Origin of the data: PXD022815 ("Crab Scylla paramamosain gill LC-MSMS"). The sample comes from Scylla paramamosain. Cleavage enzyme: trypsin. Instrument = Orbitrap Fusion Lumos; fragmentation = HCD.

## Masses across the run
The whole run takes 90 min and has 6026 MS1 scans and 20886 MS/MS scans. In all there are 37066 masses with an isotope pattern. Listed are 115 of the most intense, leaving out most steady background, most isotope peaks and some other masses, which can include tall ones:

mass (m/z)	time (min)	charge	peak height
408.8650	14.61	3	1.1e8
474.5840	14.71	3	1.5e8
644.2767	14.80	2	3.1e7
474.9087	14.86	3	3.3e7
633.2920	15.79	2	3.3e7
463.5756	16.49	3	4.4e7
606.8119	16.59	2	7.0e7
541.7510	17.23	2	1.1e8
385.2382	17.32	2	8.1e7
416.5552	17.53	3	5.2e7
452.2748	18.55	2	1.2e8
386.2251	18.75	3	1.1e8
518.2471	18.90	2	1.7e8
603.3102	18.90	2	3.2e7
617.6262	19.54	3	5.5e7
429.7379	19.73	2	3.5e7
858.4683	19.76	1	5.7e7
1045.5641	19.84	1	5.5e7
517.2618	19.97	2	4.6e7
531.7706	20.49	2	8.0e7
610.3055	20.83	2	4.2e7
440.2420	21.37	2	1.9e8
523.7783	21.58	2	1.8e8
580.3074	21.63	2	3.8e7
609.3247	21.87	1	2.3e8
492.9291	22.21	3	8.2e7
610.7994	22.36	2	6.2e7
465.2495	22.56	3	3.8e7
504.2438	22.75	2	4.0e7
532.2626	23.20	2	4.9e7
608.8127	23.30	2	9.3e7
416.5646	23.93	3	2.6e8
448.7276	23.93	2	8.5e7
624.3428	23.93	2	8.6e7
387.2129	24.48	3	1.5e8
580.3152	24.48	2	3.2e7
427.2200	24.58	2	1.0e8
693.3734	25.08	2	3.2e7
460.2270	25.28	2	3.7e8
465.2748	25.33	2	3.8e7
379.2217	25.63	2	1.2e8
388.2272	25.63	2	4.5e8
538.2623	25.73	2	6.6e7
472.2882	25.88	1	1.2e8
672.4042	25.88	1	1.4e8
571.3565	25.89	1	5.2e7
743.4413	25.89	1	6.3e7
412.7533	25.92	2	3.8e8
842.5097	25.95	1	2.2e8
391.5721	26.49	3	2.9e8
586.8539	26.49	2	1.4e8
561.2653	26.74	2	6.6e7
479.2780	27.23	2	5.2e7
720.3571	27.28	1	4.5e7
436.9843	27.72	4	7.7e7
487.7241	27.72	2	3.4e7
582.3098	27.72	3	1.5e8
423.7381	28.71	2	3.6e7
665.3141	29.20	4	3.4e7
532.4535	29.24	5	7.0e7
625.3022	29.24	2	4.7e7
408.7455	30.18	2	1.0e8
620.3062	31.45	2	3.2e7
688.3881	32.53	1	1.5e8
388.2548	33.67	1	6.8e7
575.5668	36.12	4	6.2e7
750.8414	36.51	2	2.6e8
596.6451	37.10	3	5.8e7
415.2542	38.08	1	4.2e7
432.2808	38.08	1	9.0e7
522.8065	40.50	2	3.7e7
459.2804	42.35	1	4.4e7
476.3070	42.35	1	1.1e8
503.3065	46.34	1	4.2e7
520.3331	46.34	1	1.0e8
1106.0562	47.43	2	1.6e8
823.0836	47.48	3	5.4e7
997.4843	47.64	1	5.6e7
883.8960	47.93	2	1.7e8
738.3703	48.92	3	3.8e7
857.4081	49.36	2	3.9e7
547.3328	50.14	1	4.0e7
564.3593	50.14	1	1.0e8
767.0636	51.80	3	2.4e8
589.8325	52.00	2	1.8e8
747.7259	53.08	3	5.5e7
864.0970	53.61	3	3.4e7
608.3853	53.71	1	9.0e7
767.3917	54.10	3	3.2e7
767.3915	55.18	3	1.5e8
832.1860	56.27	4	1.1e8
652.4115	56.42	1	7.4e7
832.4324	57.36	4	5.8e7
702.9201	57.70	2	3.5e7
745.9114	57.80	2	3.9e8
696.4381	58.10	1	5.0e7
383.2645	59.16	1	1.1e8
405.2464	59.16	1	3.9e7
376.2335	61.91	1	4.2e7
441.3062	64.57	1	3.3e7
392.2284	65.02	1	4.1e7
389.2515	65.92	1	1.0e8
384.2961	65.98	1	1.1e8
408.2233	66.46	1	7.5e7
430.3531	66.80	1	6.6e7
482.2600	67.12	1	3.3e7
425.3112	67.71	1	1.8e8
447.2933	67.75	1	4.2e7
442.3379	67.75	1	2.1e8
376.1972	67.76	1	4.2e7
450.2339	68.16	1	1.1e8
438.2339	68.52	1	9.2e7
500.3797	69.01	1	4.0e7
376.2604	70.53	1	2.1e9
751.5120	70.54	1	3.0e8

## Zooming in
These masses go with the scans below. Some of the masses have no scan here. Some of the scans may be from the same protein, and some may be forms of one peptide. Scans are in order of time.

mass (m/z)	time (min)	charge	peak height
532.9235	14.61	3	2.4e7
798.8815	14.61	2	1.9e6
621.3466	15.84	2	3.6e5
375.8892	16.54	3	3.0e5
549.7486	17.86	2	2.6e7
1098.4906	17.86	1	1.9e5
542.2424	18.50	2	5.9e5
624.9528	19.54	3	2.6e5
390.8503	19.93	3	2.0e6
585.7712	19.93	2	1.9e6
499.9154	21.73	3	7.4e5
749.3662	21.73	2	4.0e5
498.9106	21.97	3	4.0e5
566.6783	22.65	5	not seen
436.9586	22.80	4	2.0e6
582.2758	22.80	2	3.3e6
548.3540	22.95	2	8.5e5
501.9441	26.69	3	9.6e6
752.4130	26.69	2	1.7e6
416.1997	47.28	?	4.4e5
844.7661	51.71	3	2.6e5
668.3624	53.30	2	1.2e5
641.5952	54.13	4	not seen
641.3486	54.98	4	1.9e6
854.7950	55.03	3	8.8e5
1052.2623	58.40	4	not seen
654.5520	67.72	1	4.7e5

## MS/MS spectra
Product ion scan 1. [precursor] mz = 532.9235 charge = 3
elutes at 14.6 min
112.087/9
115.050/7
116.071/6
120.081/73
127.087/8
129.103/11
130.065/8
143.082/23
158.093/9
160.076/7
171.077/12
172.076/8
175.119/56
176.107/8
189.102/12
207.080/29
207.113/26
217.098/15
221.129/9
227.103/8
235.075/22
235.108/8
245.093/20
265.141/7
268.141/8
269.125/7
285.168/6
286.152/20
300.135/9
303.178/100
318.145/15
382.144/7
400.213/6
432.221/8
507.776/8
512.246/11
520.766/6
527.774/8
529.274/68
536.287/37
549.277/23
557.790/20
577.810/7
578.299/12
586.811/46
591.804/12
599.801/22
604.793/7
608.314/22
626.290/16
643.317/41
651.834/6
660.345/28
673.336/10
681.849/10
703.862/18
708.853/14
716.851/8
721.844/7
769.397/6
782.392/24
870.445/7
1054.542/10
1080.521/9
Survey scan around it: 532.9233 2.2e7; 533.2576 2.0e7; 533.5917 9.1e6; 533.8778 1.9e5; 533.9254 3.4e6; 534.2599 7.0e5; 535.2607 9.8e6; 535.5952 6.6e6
Peaks accounted for: 303.178: y2 | 120.081: immonium F | 529.274: y4 | 175.119: y1 | 586.811: y10 2+ | 643.317: y5 | 536.287: y9 2+ | 660.345: y11 2+ | 207.113: internal-SF-CO | 782.392: y6-NH3 | 286.152: y2-NH3 | 703.862: y12 2+ | 626.290: y5-NH3 | 217.098: internal-SF-H2O | 578.299: y10-NH3 2+ | 512.246: y4-NH3 | 1054.542: y9-NH3 | 112.087: immonium R-NH3 | 158.093: y1-NH3 | 432.221: y3 | 507.776: y8 2+ | 527.774: y9-NH3 2+ | 227.103: internal-PE | 235.108: internal-SF | 265.141: y4 2+ | 577.810: y10-H2O 2+ | 400.213: y6 2+ | 651.834: y11-NH3 2+ | 285.168: y2-H2O
Possible sequences:
#1 (+43.01)-M(+15.99)SFTGSKRNPEQR [90%]

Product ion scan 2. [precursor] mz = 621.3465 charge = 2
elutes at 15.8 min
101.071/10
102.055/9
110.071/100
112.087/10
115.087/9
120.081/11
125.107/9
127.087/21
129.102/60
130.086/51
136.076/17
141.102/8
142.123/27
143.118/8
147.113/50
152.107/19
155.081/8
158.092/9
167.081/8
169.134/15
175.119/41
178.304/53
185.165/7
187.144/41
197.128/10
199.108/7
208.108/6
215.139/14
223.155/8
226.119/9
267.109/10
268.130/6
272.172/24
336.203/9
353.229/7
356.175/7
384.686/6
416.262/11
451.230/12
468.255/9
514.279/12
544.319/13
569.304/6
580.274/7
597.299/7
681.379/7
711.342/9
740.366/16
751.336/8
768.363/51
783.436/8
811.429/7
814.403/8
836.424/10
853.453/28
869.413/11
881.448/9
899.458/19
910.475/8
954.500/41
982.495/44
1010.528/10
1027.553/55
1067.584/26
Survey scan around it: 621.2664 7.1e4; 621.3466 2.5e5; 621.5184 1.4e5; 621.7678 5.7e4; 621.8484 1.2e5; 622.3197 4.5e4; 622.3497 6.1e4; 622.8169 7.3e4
Peaks accounted for: 129.102: y1-H2O | 1027.553: y9 | 130.086: y1-NH3 | 147.113: y1 | 982.495: b9 | 954.500: a9 | 187.144: a2 | 215.139: b2 | 514.279: y9 2+ | 1010.528: y9-NH3 | 112.087: immonium R-NH3 | 197.128: b2-H2O | 711.342: internal-PVRDEN | 102.055: immonium E | 468.255: internal-PVRD | 814.403: y7-NH3 | 783.436: a7 | 811.429: b7 | 353.229: internal-PVR | 597.299: internal-PVRDE
Possible sequences:
#1 LTPVRDENGIK [65%]

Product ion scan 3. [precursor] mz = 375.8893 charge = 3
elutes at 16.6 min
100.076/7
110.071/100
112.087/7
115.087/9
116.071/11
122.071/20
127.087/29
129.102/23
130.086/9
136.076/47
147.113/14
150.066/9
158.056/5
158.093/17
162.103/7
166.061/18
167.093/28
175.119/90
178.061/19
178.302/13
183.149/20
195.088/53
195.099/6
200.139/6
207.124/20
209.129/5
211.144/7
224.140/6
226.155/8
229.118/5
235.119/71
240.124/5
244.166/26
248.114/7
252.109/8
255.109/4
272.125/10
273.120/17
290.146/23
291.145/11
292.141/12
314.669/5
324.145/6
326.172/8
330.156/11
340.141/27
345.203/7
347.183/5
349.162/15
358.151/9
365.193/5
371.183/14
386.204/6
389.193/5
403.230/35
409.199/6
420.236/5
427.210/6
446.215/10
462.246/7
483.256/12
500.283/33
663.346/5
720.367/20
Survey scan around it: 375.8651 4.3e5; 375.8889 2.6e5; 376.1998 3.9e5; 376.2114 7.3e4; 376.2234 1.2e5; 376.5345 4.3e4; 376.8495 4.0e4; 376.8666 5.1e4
Peaks accounted for: 110.071: immonium H | 195.088: b2 | 167.093: a2 | 244.166: y2 | 129.102: y1-H2O | 349.162: internal-PHN | 147.113: y1 | 292.141: b3 | 272.125: b5 2+ | 130.086: y1-NH3 | 226.155: y2-H2O | 462.246: internal-PHNL | 365.193: internal-HNL
Possible sequences:
#1 GHPHNLLLPK [75%]

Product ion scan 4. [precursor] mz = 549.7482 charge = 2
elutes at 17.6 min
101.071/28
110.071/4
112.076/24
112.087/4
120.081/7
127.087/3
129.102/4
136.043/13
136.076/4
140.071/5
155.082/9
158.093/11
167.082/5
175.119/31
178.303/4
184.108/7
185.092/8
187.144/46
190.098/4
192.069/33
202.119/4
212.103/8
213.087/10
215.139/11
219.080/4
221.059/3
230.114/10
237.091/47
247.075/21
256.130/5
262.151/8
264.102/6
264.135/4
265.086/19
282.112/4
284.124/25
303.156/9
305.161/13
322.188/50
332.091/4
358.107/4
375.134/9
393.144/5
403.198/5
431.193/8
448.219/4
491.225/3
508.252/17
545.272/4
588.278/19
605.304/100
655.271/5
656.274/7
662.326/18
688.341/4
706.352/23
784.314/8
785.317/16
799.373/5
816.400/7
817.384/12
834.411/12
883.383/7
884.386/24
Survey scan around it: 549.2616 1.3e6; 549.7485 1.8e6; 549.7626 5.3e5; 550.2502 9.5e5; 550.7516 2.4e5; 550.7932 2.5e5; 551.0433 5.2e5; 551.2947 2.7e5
Peaks accounted for: 605.304: y5 | 322.188: y2 | 237.091: a2 | 175.119: y1 | 101.071: immonium Q | 284.124: internal-PGE | 706.352: y6 | 247.075: b2-H2O | 265.086: b2 | 588.278: y5-NH3 | 508.252: y4 | 136.043: a1 | 305.161: y2-NH3 | 817.384: y7-NH3 | 834.411: y7 | 158.093: y1-NH3 | 230.114: internal-TQ | 155.082: internal-PG | 375.134: b3-H2O | 303.156: y5 2+ | 212.103: internal-TQ-H2O | 431.193: internal-PGEF | 120.081: immonium F | 816.400: y7-H2O | 256.130: internal-TPG | 393.144: b3 | 112.087: immonium R-NH3 | 202.119: internal-TQ-CO | 688.341: y6-H2O | 127.087: internal-PG-CO | 491.225: y4-NH3
Possible sequences:
#1 M(+31.99)TQTPGEFR [85%]

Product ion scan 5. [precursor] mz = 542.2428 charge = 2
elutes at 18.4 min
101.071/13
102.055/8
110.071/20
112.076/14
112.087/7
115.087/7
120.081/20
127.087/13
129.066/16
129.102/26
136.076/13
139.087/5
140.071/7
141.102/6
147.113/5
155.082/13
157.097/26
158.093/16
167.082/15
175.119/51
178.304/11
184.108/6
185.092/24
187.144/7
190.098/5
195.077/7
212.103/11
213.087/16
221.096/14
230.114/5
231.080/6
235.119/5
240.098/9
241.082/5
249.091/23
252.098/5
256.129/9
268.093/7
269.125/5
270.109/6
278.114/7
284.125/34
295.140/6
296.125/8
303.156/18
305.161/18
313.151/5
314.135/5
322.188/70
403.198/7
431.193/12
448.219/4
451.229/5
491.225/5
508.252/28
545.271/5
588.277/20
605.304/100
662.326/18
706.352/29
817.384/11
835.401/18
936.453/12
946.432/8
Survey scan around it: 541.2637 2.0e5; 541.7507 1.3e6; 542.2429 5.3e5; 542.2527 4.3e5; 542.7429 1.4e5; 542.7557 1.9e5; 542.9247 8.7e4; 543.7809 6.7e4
Against scan 4, the neutral mass is about 15.01 Da lighter. Shared peaks include that scan's y1, y2, y4, y5, y5 2+ and y6.
Peaks accounted for: 605.304: y5 | 322.188: y2 | 175.119: y1 | 284.125: internal-PGE | 706.352: y6 | 508.252: y4 | 185.092: b2-CH4SO | 249.091: b2 | 588.277: y5-NH3 | 120.081: immonium F | 835.401: y7 | 303.156: y5 2+ | 305.161: y2-NH3 | 158.093: y1-NH3 | 221.096: a2 | 127.087: internal-PG-CO | 155.082: internal-PG | 431.193: internal-PGEF | 817.384: y7-H2O | 256.129: internal-TPG | 102.055: immonium E | 112.087: immonium R-NH3 | 231.080: b2-H2O | 314.135: b3-CH4SO | 451.229: y3 | 491.225: y4-NH3
Possible sequences:
#1 M(+15.99)TQ(+0.98)TPGEFR [99%]

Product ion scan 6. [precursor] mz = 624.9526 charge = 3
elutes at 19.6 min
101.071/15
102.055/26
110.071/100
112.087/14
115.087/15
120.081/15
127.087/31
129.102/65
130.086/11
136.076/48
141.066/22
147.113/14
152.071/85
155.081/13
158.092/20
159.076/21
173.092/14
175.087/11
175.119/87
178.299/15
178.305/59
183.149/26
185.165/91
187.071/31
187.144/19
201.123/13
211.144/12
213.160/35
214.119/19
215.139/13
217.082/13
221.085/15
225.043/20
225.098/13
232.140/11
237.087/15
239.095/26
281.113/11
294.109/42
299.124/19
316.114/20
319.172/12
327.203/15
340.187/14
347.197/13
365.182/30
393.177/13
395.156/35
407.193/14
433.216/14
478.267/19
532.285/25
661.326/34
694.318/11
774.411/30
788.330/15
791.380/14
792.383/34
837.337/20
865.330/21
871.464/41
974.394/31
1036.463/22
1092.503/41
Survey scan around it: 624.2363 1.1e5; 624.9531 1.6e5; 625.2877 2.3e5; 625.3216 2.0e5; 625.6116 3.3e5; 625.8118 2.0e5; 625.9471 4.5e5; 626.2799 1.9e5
Peaks accounted for: 110.071: immonium H | 175.119: y1 | 871.464: y8 | 661.326: y6 | 187.071: b2 | 774.411: y7 | 102.055: immonium E | 532.285: y5 | 159.076: a2 | 865.330: b8 | 837.337: a8 | 158.092: y1-NH3 | 316.114: b3 | 433.216: y4 | 112.087: immonium R-NH3 | 340.187: internal-PLE | 319.172: y3 | 694.318: y12 2+ | 232.140: y2
Possible sequences:
#1 ADEAVENNHPLEVNSGR, carrying a sodium ion in place of a proton (+21.982 Da) at an undetermined site [90%]

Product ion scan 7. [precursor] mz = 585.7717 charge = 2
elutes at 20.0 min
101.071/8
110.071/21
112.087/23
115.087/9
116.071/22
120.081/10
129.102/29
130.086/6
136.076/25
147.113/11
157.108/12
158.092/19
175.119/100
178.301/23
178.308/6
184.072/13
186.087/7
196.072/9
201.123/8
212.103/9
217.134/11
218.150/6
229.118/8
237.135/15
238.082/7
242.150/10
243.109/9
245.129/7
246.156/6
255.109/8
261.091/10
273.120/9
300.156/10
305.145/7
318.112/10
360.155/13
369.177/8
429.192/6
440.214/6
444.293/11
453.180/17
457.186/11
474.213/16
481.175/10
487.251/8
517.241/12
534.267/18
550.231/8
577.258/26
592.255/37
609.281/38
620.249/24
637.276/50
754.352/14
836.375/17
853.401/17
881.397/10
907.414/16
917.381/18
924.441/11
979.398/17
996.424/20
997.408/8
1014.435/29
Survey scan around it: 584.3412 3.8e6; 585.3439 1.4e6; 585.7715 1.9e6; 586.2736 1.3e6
Peaks accounted for: 175.119: y1 | 637.276: b5 | 609.281: a5 | 1014.435: y8 | 577.258: p-NH3 2+ | 136.076: immonium Y | 620.249: b5-NH3 | 112.087: immonium R-NH3 | 996.424: b8 | 158.092: y1-NH3 | 917.381: y7 | 534.267: y4 | 853.401: a7 | 979.398: b8-NH3 | 474.213: b4 | 237.135: b2-NH3 | 754.352: y6 | 360.155: internal-PFD | 517.241: y4-NH3 | 157.108: y1-H2O | 457.186: b4-NH3 | 217.134: internal-PF-CO | 120.081: immonium F | 261.091: internal-PM(+31.99) | 318.112: internal-PM(+31.99)G | 881.397: b7 | 481.175: internal-PM(+31.99)GY | 273.120: y2-NH3 | 997.408: y8-NH3 | 245.129: internal-PF
Possible sequences:
#1 RPM(+31.99)GYPFDR [90%]

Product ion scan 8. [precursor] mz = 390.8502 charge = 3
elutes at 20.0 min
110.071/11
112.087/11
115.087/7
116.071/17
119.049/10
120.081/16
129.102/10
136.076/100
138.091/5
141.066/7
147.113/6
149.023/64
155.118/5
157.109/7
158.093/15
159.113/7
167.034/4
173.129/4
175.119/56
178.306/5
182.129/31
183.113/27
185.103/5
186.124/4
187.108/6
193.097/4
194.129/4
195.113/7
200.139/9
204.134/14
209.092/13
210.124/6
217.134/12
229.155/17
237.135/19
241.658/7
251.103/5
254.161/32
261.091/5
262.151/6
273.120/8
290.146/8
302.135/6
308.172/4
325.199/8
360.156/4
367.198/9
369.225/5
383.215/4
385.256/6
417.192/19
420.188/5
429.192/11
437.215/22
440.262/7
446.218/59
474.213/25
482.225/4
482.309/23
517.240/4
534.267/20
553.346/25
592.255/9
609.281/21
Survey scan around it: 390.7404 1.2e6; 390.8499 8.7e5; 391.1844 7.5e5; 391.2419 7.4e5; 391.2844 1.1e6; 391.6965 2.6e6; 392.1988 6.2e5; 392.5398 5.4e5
Same neutral mass as scan 7, in a different charge state and at about the same time. The peaks in common include that scan's b4, y1 and y4.
Peaks accounted for: 136.076: immonium Y | 446.218: a4 | 175.119: y1 | 254.161: b2 | 474.213: b4 | 437.215: y3 | 534.267: y4 | 417.192: b3 | 237.135: b2-NH3 | 120.081: immonium F | 158.093: y1-NH3 | 112.087: immonium R-NH3 | 273.120: y2-NH3 | 290.146: y2 | 157.109: y1-H2O | 420.188: y3-NH3 | 517.240: y4-NH3 | 360.156: internal-PFD
Possible sequences:
#1 RPM(+31.99)GYPFDR [90%]

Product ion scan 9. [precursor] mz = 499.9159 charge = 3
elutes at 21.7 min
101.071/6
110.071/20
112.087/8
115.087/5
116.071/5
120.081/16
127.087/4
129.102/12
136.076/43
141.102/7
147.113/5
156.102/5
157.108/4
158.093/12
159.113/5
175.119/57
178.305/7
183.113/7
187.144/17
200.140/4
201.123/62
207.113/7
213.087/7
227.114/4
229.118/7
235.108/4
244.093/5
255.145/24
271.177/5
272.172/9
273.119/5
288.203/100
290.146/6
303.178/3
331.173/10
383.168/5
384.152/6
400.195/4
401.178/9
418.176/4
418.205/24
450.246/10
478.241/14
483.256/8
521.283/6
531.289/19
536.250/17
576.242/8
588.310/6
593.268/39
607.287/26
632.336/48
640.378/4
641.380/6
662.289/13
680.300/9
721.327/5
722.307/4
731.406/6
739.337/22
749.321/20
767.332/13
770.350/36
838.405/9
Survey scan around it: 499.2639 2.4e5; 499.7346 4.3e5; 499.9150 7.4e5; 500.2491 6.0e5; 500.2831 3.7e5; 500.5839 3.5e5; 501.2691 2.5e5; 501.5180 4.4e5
Peaks accounted for: 175.119: y1 | 632.336: y5 | 593.268: b5 | 418.205: y3 | 739.337: a7 | 749.321: b7-H2O | 531.289: y4 | 120.081: immonium F | 478.241: b4 | 767.332: b7 | 662.289: b6-H2O | 158.093: y1-NH3 | 331.173: b3 | 450.246: a4 | 680.300: b6 | 401.178: y3-NH3 | 576.242: b5-NH3 | 112.087: immonium R-NH3 | 101.071: immonium Q | 290.146: y2 | 731.406: y6 | 273.119: y2-NH3 | 400.195: y3-H2O | 227.114: b2-NH3 | 157.108: y1-H2O | 303.178: a3
Possible sequences:
#1 RSSFDSSVTIQDR [99%]

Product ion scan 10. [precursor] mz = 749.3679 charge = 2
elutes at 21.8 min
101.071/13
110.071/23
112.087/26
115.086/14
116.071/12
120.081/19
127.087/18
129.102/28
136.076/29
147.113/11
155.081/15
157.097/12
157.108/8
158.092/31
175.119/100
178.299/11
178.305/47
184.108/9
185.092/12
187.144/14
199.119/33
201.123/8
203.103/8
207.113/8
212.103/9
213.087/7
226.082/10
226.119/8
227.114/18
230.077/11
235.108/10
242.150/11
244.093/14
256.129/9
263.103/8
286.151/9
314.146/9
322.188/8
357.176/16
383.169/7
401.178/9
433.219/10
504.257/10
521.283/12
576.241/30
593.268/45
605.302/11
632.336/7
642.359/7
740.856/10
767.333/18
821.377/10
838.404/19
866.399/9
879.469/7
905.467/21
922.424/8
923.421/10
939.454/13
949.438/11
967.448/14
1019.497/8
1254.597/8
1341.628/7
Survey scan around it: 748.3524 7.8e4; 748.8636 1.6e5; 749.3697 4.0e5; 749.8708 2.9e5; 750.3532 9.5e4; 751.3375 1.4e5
The same neutral mass as scan 9, at another charge and at about the same time. Shared peaks include scan 9's b5, b7, y1 and y5.
Peaks accounted for: 175.119: y1 | 593.268: b5 | 158.092: y1-NH3 | 576.241: b5-NH3 | 112.087: immonium R-NH3 | 905.467: y8 | 838.404: a8 | 120.081: immonium F | 767.333: b7 | 227.114: b2-NH3 | 357.176: internal-IQD | 967.448: b9 | 939.454: a9 | 101.071: immonium Q | 949.438: b9-H2O | 740.856: p-NH3 2+ | 314.146: b3-NH3 | 866.399: b8 | 401.178: y3-NH3 | 157.108: y1-H2O | 1254.597: y11 | 1341.628: y12 | 632.336: y5
Possible sequences:
#1 RSSFDSSVTIQDR [99%]

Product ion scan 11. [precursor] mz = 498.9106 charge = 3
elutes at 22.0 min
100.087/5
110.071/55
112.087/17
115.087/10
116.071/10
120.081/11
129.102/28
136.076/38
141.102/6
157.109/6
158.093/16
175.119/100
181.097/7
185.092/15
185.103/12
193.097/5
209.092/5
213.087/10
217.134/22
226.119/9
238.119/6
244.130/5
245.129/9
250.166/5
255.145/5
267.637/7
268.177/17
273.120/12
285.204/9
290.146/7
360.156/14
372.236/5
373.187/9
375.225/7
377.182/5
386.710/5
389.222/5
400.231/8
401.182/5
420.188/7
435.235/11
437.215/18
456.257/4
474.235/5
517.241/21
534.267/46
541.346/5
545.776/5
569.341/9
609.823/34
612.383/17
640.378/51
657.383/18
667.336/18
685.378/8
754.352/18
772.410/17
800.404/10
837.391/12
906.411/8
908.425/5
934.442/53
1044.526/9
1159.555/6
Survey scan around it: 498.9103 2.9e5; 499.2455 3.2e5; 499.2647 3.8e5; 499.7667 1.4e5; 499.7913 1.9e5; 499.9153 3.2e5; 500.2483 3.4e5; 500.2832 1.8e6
Compared with scan 7, the neutral mass is about 324.18 Da heavier. Recurring here: scan 7's y1, y4 and y6.
Peaks accounted for: 175.119: y1 | 934.442: y8-CH4SO | 534.267: y4 | 136.076: immonium Y | 517.241: y4-NH3 | 437.215: y3 | 754.352: y6 | 112.087: immonium R-NH3 | 158.093: y1-NH3 | 185.092: a2 | 360.156: internal-PFD | 837.391: y7-CH4SO | 273.120: y2-NH3 | 120.081: immonium F | 213.087: b2 | 400.231: internal-DKR | 420.188: y3-NH3 | 267.637: y4 2+ | 290.146: y2 | 157.109: y1-H2O
Possible sequences:
#1 PDKRPM(+15.99)GYPFDR [85%]
#2 PDKRP(+15.99)MGYPFDR [10%]

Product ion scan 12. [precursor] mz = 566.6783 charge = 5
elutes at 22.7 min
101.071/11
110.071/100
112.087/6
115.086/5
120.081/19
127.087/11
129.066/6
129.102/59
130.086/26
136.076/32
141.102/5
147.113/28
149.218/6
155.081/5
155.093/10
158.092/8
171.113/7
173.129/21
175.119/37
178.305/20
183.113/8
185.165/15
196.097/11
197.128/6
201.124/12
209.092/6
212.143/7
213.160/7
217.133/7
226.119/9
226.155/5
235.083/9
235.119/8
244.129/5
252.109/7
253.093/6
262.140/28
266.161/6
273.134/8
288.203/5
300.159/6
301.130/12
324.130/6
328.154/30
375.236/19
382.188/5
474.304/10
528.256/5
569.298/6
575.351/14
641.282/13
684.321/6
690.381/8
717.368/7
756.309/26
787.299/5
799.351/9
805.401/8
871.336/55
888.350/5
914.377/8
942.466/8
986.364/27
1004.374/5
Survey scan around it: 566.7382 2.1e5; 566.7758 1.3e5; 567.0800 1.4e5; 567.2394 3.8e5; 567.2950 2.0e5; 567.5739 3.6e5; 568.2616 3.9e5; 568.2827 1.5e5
Peaks accounted for: 110.071: immonium H | 175.119: y1 | 136.076: immonium Y | 120.081: immonium F | 375.236: y3 | 575.351: y5 | 474.304: y4 | 805.401: y7 | 158.092: y1-NH3 | 690.381: y6 | 942.466: y8 | 324.130: internal-HAD | 112.087: immonium R-NH3 | 528.256: internal-HYNI | 288.203: y2 | 382.188: internal-PFH
Possible sequences:
#1 LNHKPFHYNIHYHADHDDTVSIR [90%]

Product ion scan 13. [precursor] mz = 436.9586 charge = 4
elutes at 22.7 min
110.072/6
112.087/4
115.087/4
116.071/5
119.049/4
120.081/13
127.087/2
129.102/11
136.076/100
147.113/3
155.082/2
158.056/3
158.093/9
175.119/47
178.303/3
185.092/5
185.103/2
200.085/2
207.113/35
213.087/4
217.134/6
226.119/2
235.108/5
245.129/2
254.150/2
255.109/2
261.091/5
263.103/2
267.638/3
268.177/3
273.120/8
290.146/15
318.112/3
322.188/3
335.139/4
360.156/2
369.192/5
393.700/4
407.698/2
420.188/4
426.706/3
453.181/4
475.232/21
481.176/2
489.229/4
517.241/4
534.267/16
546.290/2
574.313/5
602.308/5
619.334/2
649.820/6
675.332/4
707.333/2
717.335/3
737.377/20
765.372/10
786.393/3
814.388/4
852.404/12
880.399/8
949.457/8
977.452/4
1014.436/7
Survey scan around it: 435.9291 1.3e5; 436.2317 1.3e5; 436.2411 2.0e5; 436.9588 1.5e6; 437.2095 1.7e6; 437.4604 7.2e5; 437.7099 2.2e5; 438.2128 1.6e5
Against scan 7, the neutral mass is about 574.28 Da heavier. Recurring here: scan 7's y1, y4 and y8.
Peaks accounted for: 136.076: immonium Y | 175.119: y1 | 207.113: a2 | 534.267: y4 | 290.146: y2 | 120.081: immonium F | 158.093: y1-NH3 | 273.120: y2-NH3 | 1014.436: y8 | 217.134: internal-PF-CO | 649.820: y10 2+ | 185.092: internal-PD-CO | 235.108: b2 | 261.091: internal-PM(+31.99) | 112.087: immonium R-NH3 | 213.087: internal-PD | 420.188: y3-NH3 | 517.241: y4-NH3 | 267.638: y4 2+ | 318.112: internal-PM(+31.99)G | 707.333: y11 2+ | 263.103: internal-FD | 360.156: internal-PFD | 245.129: internal-PF | 481.176: internal-PM(+31.99)GY
Possible sequences:
#1 AYPDKRPM(+31.99)GYPFDR [85%]

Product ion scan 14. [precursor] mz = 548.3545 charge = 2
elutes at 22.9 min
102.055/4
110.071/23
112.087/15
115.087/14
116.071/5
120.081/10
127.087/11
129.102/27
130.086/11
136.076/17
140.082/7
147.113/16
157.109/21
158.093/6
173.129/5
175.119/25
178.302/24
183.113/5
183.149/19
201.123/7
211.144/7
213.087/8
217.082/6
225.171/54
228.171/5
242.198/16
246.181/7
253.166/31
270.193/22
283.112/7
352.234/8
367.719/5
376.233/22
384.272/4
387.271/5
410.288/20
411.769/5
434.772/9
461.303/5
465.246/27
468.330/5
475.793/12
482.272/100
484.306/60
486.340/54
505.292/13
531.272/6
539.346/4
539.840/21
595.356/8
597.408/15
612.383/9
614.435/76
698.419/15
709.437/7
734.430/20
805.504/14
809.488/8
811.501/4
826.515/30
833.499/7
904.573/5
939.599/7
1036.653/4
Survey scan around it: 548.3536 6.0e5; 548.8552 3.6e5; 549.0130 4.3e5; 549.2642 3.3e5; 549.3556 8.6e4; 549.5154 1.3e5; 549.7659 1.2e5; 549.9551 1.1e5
Peaks accounted for: 482.272: b4 | 614.435: y5 | 253.166: b2-NH3 | 826.515: y7 | 129.102: y1-H2O | 465.246: b4-NH3 | 376.233: b6 2+ | 270.193: b2 | 539.840: p-NH3 2+ | 734.430: b6-NH3 | 183.149: internal-IP-CO | 147.113: y1 | 242.198: a2 | 112.087: immonium R-NH3 | 597.408: y5-NH3 | 130.086: y1-NH3 | 595.356: b5 | 809.488: y7-NH3 | 213.087: internal-PD | 246.181: y2 | 833.499: b7-NH3 | 211.144: internal-IP | 939.599: y8 | 367.719: b6-NH3 2+ | 468.330: internal-LRVV | 228.171: y2-H2O | 539.346: p-H2O 2+
Possible sequences:
#1 RIPDLRVVK [99%]

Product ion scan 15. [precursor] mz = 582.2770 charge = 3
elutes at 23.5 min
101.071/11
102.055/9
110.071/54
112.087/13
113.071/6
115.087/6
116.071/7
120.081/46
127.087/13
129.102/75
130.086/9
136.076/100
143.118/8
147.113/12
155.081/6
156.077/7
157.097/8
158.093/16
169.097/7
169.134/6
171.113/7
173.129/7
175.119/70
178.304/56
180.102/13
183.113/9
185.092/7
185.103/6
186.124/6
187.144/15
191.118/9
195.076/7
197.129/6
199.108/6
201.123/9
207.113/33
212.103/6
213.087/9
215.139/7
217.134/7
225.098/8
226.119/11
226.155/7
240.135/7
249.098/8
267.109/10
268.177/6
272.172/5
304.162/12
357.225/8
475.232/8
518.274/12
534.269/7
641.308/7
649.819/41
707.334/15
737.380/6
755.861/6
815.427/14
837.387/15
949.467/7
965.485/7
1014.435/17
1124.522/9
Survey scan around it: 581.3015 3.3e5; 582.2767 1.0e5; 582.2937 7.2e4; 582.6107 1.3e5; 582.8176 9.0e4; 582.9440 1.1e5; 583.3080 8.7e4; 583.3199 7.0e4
The same neutral mass as scan 13, in a different charge state. A modification may sit on another residue here, which would move the fragments between the two sites. The peaks in common include that scan's y1, y4, y8, y10 2+ and y11 2+.
Peaks accounted for: 136.076: immonium Y | 175.119: y1 | 120.081: immonium F | 649.819: y10 2+ | 207.113: a2 | 1014.435: y8 | 158.093: y1-NH3 | 707.334: y11 2+ | 837.387: y13 2+ | 112.087: immonium R-NH3 | 213.087: internal-PD | 185.092: internal-PD-CO | 641.308: y10-NH3 2+ | 534.269: y4 | 755.861: y12 2+
Possible sequences:
#1 AYPDKRP(+15.99)M(+15.99)GYPFDR [65%]

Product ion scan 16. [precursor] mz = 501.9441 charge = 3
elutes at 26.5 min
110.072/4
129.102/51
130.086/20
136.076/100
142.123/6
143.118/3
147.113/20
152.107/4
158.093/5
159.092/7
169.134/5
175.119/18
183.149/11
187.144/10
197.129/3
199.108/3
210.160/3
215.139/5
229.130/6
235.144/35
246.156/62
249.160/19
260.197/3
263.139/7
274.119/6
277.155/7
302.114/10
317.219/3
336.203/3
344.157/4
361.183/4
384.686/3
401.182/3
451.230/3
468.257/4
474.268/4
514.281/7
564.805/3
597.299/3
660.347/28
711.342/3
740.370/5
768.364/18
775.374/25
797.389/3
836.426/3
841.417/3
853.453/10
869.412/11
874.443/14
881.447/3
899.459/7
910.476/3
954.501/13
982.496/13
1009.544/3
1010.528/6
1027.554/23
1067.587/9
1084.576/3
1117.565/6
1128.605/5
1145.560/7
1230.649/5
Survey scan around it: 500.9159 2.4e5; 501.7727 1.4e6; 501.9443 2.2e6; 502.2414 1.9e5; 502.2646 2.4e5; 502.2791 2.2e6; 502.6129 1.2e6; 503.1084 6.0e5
Peaks accounted for: 136.076: immonium Y | 129.102: y1-H2O | 235.144: a2 | 1027.554: y9 | 130.086: y1-NH3 | 147.113: y1 | 514.281: y9 2+ | 263.139: b2 | 1010.528: y9-NH3 | 1128.605: y10 | 468.257: internal-PVRD | 317.219: y3 | 597.299: internal-PVRDE | 711.342: internal-PVRDEN | 260.197: y2 | 1009.544: y9-H2O | 564.805: y10 2+
Possible sequences:
#1 VYLTPVRDENGIK [99%]

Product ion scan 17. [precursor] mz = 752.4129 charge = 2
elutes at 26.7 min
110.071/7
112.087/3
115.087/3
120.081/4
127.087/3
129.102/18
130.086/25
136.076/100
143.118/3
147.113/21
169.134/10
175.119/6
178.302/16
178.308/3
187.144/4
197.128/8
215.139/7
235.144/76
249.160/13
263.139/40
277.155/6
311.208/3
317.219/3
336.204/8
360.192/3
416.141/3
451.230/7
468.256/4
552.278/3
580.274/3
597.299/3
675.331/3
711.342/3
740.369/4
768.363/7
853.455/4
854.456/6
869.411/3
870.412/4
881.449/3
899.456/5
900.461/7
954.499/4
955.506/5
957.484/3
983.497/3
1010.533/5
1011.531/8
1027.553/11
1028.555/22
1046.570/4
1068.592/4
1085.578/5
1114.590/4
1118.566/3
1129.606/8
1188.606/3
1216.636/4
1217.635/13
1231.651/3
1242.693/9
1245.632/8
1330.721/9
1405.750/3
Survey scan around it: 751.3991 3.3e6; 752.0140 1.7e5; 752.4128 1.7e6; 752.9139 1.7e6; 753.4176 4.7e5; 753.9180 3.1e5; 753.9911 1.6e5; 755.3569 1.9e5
The same neutral mass as scan 16, in a different charge state and at about the same time. Shared peaks include scan 16's b2, y1, y3 and y9.
Peaks accounted for: 136.076: immonium Y | 235.144: a2 | 263.139: b2 | 130.086: y1-NH3 | 147.113: y1 | 129.102: y1-H2O | 249.160: internal-YL-CO | 1027.553: y9 | 169.134: internal-PV-CO | 197.128: internal-PV | 215.139: internal-LT | 277.155: internal-YL | 1010.533: y9-NH3 | 468.256: internal-PVRD | 187.144: internal-LT-CO | 112.087: immonium R-NH3 | 597.299: internal-PVRDE | 675.331: y6 | 711.342: internal-PVRDEN | 317.219: y3 | 416.141: internal-DENG
Possible sequences:
#1 VYLTPVRDENGIK [90%]

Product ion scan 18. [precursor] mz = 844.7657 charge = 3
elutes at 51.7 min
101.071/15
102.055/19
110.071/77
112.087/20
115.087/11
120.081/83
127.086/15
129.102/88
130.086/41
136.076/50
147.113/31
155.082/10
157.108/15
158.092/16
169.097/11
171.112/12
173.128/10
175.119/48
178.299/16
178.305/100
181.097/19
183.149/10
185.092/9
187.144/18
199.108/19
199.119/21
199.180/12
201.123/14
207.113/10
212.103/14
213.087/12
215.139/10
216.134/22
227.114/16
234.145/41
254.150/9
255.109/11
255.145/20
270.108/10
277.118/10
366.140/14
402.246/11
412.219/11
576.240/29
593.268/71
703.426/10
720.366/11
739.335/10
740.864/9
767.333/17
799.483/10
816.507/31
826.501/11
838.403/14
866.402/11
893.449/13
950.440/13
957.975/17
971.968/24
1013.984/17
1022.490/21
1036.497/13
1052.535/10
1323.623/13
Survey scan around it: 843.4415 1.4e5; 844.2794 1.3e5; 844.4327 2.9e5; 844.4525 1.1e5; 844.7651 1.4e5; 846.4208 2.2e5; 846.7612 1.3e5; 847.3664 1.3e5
Peaks accounted for: 129.102: y1-H2O | 120.081: immonium F | 593.268: b5 | 234.145: y2 | 130.086: y1-NH3 | 147.113: y1 | 576.240: b5-NH3 | 216.134: y2-H2O | 112.087: immonium R-NH3 | 102.055: immonium E | 767.333: b7 | 227.114: b2-NH3 | 101.071: immonium Q | 838.403: a8 | 1323.623: b12 | 866.402: b8 | 739.335: a7
Possible sequences:
#1 RSSFDSSVTIQDRVSFEELISK as its M+2 isotope [85%]
#2 RSSFDSSVTIQ(+0.98)DRVSFEELISK as its M+1 isotope [5%]

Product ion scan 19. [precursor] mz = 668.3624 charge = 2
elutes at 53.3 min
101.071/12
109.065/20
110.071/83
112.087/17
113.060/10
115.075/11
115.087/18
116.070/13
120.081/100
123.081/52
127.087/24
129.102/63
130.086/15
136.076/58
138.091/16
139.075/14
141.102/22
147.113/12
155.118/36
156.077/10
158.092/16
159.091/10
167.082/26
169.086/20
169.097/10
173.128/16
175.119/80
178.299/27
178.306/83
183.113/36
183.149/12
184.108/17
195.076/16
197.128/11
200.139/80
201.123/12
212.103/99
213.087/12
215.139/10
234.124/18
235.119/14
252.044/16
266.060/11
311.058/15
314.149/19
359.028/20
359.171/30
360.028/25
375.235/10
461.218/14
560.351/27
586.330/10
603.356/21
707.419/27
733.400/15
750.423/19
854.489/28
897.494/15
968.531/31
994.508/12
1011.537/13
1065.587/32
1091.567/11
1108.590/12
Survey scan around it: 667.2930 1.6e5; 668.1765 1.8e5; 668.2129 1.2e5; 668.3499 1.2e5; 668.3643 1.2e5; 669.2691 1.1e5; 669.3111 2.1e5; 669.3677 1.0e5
Peaks accounted for: 120.081: immonium F | 175.119: y1 | 200.139: a2 | 359.171: internal-PNF | 603.356: y5 | 750.423: y6 | 112.087: immonium R-NH3 | 158.092: y1-NH3 | 897.494: y7 | 733.400: y6-NH3 | 1011.537: y8 | 1108.590: y9 | 994.508: y8-NH3 | 1091.567: y9-NH3 | 586.330: y5-NH3 | 375.235: y3
Possible sequences:
#1 NLPNFFGK(+43.01)TVR [90%]

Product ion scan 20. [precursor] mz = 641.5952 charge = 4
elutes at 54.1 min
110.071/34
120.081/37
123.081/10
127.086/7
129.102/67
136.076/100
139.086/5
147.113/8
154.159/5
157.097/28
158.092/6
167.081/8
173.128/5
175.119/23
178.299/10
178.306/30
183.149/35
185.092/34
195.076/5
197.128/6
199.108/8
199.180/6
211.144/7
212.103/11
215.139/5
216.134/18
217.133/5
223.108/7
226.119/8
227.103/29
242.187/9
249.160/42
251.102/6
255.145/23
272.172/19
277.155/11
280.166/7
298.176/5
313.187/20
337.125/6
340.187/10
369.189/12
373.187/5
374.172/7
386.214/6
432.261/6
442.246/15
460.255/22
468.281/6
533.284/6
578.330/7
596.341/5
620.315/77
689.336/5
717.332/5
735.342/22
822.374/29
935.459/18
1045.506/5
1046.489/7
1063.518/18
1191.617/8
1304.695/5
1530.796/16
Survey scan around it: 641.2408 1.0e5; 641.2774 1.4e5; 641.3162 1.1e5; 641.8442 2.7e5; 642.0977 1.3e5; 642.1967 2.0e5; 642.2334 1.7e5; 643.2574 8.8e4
Peaks accounted for: 136.076: immonium Y | 620.315: y5 | 249.160: a2 | 120.081: immonium F | 183.149: internal-PI-CO | 185.092: internal-SP | 227.103: internal-PE | 822.374: y7 | 157.097: internal-SP-CO | 255.145: y2-NH3 | 175.119: y1 | 735.342: y6 | 460.255: internal-PSKF | 313.187: internal-PSK | 272.172: y2 | 216.134: internal-SK | 1063.518: y9 | 935.459: y8 | 1530.796: y13 | 369.189: y3-NH3 | 277.155: b2 | 212.103: internal-NP | 340.187: internal-PEL | 242.187: internal-LK | 167.081: internal-SP-H2O | 199.108: internal-PE-CO | 1191.617: y10 | 211.144: internal-PI | 280.166: internal-SPI-H2O | 374.172: internal-FPE | 1046.489: y9-NH3 | 223.108: internal-YS-CO | 386.214: y3 | 533.284: y4 | 251.102: internal-YS | 158.092: y1-NH3 | 468.281: internal-PELK | 1045.506: y9-H2O | 717.332: y6-H2O | 1304.695: y11 | 298.176: internal-SPI | 596.341: internal-PELKQ
Possible sequences:
#1 IYSPIPSKFPELKQLSN(+0.98)SFNPR [99%]

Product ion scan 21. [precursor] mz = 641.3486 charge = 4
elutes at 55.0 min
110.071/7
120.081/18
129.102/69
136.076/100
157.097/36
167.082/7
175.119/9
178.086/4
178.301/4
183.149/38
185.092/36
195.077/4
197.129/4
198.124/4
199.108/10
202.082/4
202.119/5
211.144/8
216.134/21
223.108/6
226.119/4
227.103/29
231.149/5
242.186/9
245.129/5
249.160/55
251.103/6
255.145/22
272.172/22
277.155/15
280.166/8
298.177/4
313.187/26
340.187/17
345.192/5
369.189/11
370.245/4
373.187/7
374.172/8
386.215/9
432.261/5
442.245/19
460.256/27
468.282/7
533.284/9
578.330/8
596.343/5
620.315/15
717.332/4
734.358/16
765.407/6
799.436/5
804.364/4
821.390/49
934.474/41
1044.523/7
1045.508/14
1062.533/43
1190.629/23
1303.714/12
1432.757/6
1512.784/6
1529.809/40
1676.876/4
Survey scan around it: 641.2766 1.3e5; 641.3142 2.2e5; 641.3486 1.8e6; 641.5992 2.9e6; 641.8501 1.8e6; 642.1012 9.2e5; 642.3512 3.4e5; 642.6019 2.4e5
Relative to scan 20, the neutral mass is about 0.99 Da lighter. Recurring here: that scan's b2, y1, y2, y3, y4 and y5. Moved by the same mass: that scan's y6 to 734.358, y7 to 821.390, y8 to 934.474, y9 to 1062.533, y10 to 1190.629.
Peaks accounted for: 136.076: immonium Y | 249.160: a2 | 821.390: y7 | 1062.533: y9 | 934.474: y8 | 1529.809: y13 | 183.149: internal-PI-CO | 157.097: internal-SP-CO | 185.092: internal-SP | 227.103: internal-PE | 460.256: internal-PSKF | 313.187: internal-PSK | 1190.629: y10 | 272.172: y2 | 255.145: y2-NH3 | 216.134: internal-SK | 120.081: immonium F | 340.187: internal-PEL | 734.358: y6 | 277.155: b2 | 620.315: y5 | 1045.508: y9-NH3 | 1303.714: y11 | 369.189: y3-NH3 | 199.108: internal-PE-CO | 533.284: y4 | 175.119: y1 | 242.186: internal-LK | 386.215: y3 | 280.166: internal-SPI-H2O | 374.172: internal-FPE | 211.144: internal-PI | 1044.523: y9-H2O | 167.082: internal-SP-H2O | 468.282: internal-PELK | 1432.757: y12 | 1512.784: y13-NH3 | 223.108: internal-YS-CO | 765.407: y13 2+ | 251.103: internal-YS | 596.343: internal-PELKQ | 245.129: internal-FP | 298.177: internal-SPI | 1676.876: y14 | 198.124: internal-SK-H2O | 370.245: internal-LKQ | 717.332: y6-NH3 | 202.082: internal-SN | 804.364: y7-NH3
Possible sequences:
#1 IYSPIPSKFPELKQLSNSFNPR [99%]

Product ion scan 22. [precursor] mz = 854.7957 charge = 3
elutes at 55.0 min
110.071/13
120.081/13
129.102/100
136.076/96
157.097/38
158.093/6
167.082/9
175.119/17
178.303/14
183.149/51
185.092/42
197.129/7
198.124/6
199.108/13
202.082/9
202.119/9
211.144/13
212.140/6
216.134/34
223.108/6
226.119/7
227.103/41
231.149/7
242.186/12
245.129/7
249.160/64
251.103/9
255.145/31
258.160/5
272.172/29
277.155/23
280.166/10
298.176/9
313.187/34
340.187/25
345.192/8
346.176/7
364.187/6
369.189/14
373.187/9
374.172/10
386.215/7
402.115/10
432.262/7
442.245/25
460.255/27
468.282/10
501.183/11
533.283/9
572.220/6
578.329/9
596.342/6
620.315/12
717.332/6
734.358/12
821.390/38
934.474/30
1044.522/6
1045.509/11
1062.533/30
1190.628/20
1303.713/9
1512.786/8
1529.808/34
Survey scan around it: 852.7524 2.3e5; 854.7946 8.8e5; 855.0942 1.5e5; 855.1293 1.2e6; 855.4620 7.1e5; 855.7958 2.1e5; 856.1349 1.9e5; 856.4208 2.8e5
The same neutral mass as scan 21, at another charge and at about the same time. Shared peaks include scan 21's y5, y6, y7, y8, y9, y10, y11 and y13.
Peaks accounted for: 136.076: immonium Y | 249.160: a2 | 183.149: internal-PI-CO | 185.092: internal-SP | 227.103: internal-PE | 157.097: internal-SP-CO | 821.390: y7 | 313.187: internal-PSK | 1529.808: y13 | 216.134: internal-SK | 255.145: y2-NH3 | 1062.533: y9 | 934.474: y8 | 272.172: y2 | 460.255: internal-PSKF | 340.187: internal-PEL | 277.155: b2 | 1190.628: y10 | 175.119: y1 | 369.189: y3-NH3 | 120.081: immonium F | 199.108: internal-PE-CO | 211.144: internal-PI | 242.186: internal-LK | 734.358: y6 | 620.315: y5 | 1045.509: y9-NH3 | 280.166: internal-SPI-H2O | 468.282: internal-PELK | 374.172: internal-FPE | 167.082: internal-SP-H2O | 533.283: y4 | 298.176: internal-SPI | 202.082: internal-SN | 1303.713: y11 | 251.103: internal-YS | 1512.786: y13-NH3 | 245.129: internal-FP | 386.215: y3 | 346.176: b3-H2O | 198.124: internal-SK-H2O | 223.108: internal-YS-CO | 158.093: y1-NH3 | 596.342: internal-PELKQ | 1044.522: y9-H2O | 364.187: b3 | 717.332: y6-NH3
Possible sequences:
#1 IYSPIPSKFPELKQLSNSFNPR [99%]

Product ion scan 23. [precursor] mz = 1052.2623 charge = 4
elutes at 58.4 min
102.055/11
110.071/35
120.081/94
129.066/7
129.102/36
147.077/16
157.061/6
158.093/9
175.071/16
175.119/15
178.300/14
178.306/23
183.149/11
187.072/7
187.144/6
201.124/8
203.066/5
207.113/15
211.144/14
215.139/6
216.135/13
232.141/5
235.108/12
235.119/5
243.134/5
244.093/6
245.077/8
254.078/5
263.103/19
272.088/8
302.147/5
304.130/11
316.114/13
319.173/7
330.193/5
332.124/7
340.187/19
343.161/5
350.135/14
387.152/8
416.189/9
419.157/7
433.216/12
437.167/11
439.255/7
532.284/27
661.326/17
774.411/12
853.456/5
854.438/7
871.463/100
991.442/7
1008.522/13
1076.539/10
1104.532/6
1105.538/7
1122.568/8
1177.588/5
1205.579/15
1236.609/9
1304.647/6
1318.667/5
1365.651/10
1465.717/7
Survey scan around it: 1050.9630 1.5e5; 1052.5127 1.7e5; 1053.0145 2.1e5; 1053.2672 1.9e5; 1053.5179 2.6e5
Relative to scan 6, the neutral mass is about 2333.18 Da heavier. Shared peaks include scan 6's y1, y2, y3, y4, y5, y6, y7 and y8.
Peaks accounted for: 871.463: y8 | 120.081: immonium F | 110.071: immonium H | 532.284: y5 | 340.187: internal-PLE | 263.103: internal-FD | 661.326: y6 | 147.077: a2 | 175.071: b2 | 207.113: internal-SF-CO | 175.119: y1 | 350.135: internal-SFD | 211.144: internal-PL | 316.114: internal-ADE | 216.135: internal-SK | 1008.522: y9 | 433.216: y4 | 774.411: y7 | 235.108: internal-SF | 304.130: b3-H2O | 437.167: b4 | 183.149: internal-PL-CO | 102.055: immonium E | 1365.651: y12 | 416.189: y4-NH3 | 1236.609: y11 | 158.093: y1-NH3 | 1122.568: y10 | 387.152: internal-ADEA | 245.077: internal-DE | 201.124: internal-VT | 854.438: y8-NH3 | 332.124: internal-SFD-H2O | 439.255: internal-PLEV | 187.072: internal-AD | 419.157: b4-H2O | 1105.538: y10-NH3 | 319.173: y3 | 244.093: internal-QD | 215.139: internal-TI | 187.144: internal-TI-CO | 157.061: b2-H2O | 243.134: internal-EL | 235.119: internal-HP | 203.066: internal-DS | 853.456: y8-H2O | 343.161: internal-VEN | 232.141: y2 | 302.147: y3-NH3
Possible sequences:
#1 SSFDSSVTIQDRVSFEELISKADEAVENNHPLEVNSGR [90%]

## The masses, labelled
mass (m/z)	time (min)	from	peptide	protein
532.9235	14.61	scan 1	(+43.01)-M(+15.99)SFTGSKRNPEQR	Tyrosinase copper-binding domain-containing protein (A0AAW0UCQ1)
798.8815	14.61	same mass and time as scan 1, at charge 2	(+43.01)-M(+15.99)SFTGSKRNPEQR	Tyrosinase copper-binding domain-containing protein (A0AAW0UCQ1)
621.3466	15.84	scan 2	LTPVRDENGIK (uncertain)	Tyrosinase copper-binding domain-containing protein (A0AAW0UCQ1), if the peptide is right
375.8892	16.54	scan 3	GHPHNLLLPK (uncertain)	Tyrosinase copper-binding domain-containing protein (A0AAW0UCQ1), if the peptide is right
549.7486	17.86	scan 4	M(+31.99)TQTPGEFR	Tyrosinase copper-binding domain-containing protein (A0AAW0UCQ1)
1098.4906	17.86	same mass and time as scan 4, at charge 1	M(+31.99)TQTPGEFR	Tyrosinase copper-binding domain-containing protein (A0AAW0UCQ1)
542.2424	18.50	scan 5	M(+15.99)TQ(+0.98)TPGEFR	Tyrosinase copper-binding domain-containing protein (A0AAW0UCQ1)
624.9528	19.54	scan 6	ADEAVENNHPLEVNSGR, carrying a sodium ion in place of a proton (+21.982 Da) at an undetermined site	Tyrosinase copper-binding domain-containing protein (A0AAW0UCQ1)
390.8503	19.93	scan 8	RPM(+31.99)GYPFDR	Tyrosinase copper-binding domain-containing protein (A0AAW0UCQ1)
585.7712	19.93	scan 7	RPM(+31.99)GYPFDR	Tyrosinase copper-binding domain-containing protein (A0AAW0UCQ1)
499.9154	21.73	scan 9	RSSFDSSVTIQDR	Tyrosinase copper-binding domain-containing protein (A0AAW0UCQ1)
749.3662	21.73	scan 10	RSSFDSSVTIQDR	Tyrosinase copper-binding domain-containing protein (A0AAW0UCQ1)
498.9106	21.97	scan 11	PDKRPM(+15.99)GYPFDR (site uncertain)	Tyrosinase copper-binding domain-containing protein (A0AAW0UCQ1)
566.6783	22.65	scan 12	LNHKPFHYNIHYHADHDDTVSIR	Tyrosinase copper-binding domain-containing protein (A0AAW0UCQ1)
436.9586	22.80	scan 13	AYPDKRPM(+31.99)GYPFDR	Tyrosinase copper-binding domain-containing protein (A0AAW0UCQ1)
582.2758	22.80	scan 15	AYPDKRP(+15.99)M(+15.99)GYPFDR (uncertain)	Tyrosinase copper-binding domain-containing protein (A0AAW0UCQ1), if the peptide is right
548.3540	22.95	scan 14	RIPDLRVVK	Tyrosinase copper-binding domain-containing protein (A0AAW0UCQ1)
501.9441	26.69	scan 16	VYLTPVRDENGIK	Tyrosinase copper-binding domain-containing protein (A0AAW0UCQ1)
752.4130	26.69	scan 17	VYLTPVRDENGIK	Tyrosinase copper-binding domain-containing protein (A0AAW0UCQ1)
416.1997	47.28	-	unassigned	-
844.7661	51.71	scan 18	RSSFDSSVTIQDRVSFEELISK as its M+2 isotope	Tyrosinase copper-binding domain-containing protein (A0AAW0UCQ1)
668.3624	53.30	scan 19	NLPNFFGK(+43.01)TVR	Tyrosinase copper-binding domain-containing protein (A0AAW0UCQ1)
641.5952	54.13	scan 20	IYSPIPSKFPELKQLSN(+0.98)SFNPR	Tyrosinase copper-binding domain-containing protein (A0AAW0UCQ1)
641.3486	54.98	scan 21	IYSPIPSKFPELKQLSNSFNPR	Tyrosinase copper-binding domain-containing protein (A0AAW0UCQ1)
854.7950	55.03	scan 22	IYSPIPSKFPELKQLSNSFNPR	Tyrosinase copper-binding domain-containing protein (A0AAW0UCQ1)
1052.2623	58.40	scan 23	SSFDSSVTIQDRVSFEELISKADEAVENNHPLEVNSGR	Tyrosinase copper-binding domain-containing protein (A0AAW0UCQ1)
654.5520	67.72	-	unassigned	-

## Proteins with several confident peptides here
- Scans 1, 4, 5, 6, 7, 8, 9, 10, 11, 12, 13, 14, 16, 17, 18, 19, 20, 21, 22 and 23: 14 peptides of Tyrosinase copper-binding domain-containing protein (O3P69_004987, A0AAW0UCQ1). These scans cover residues 35-56, 175-196, 467-502, 531-569 and 624-657 of its 664 residues. Scans 2, 3 and 15 may belong here too.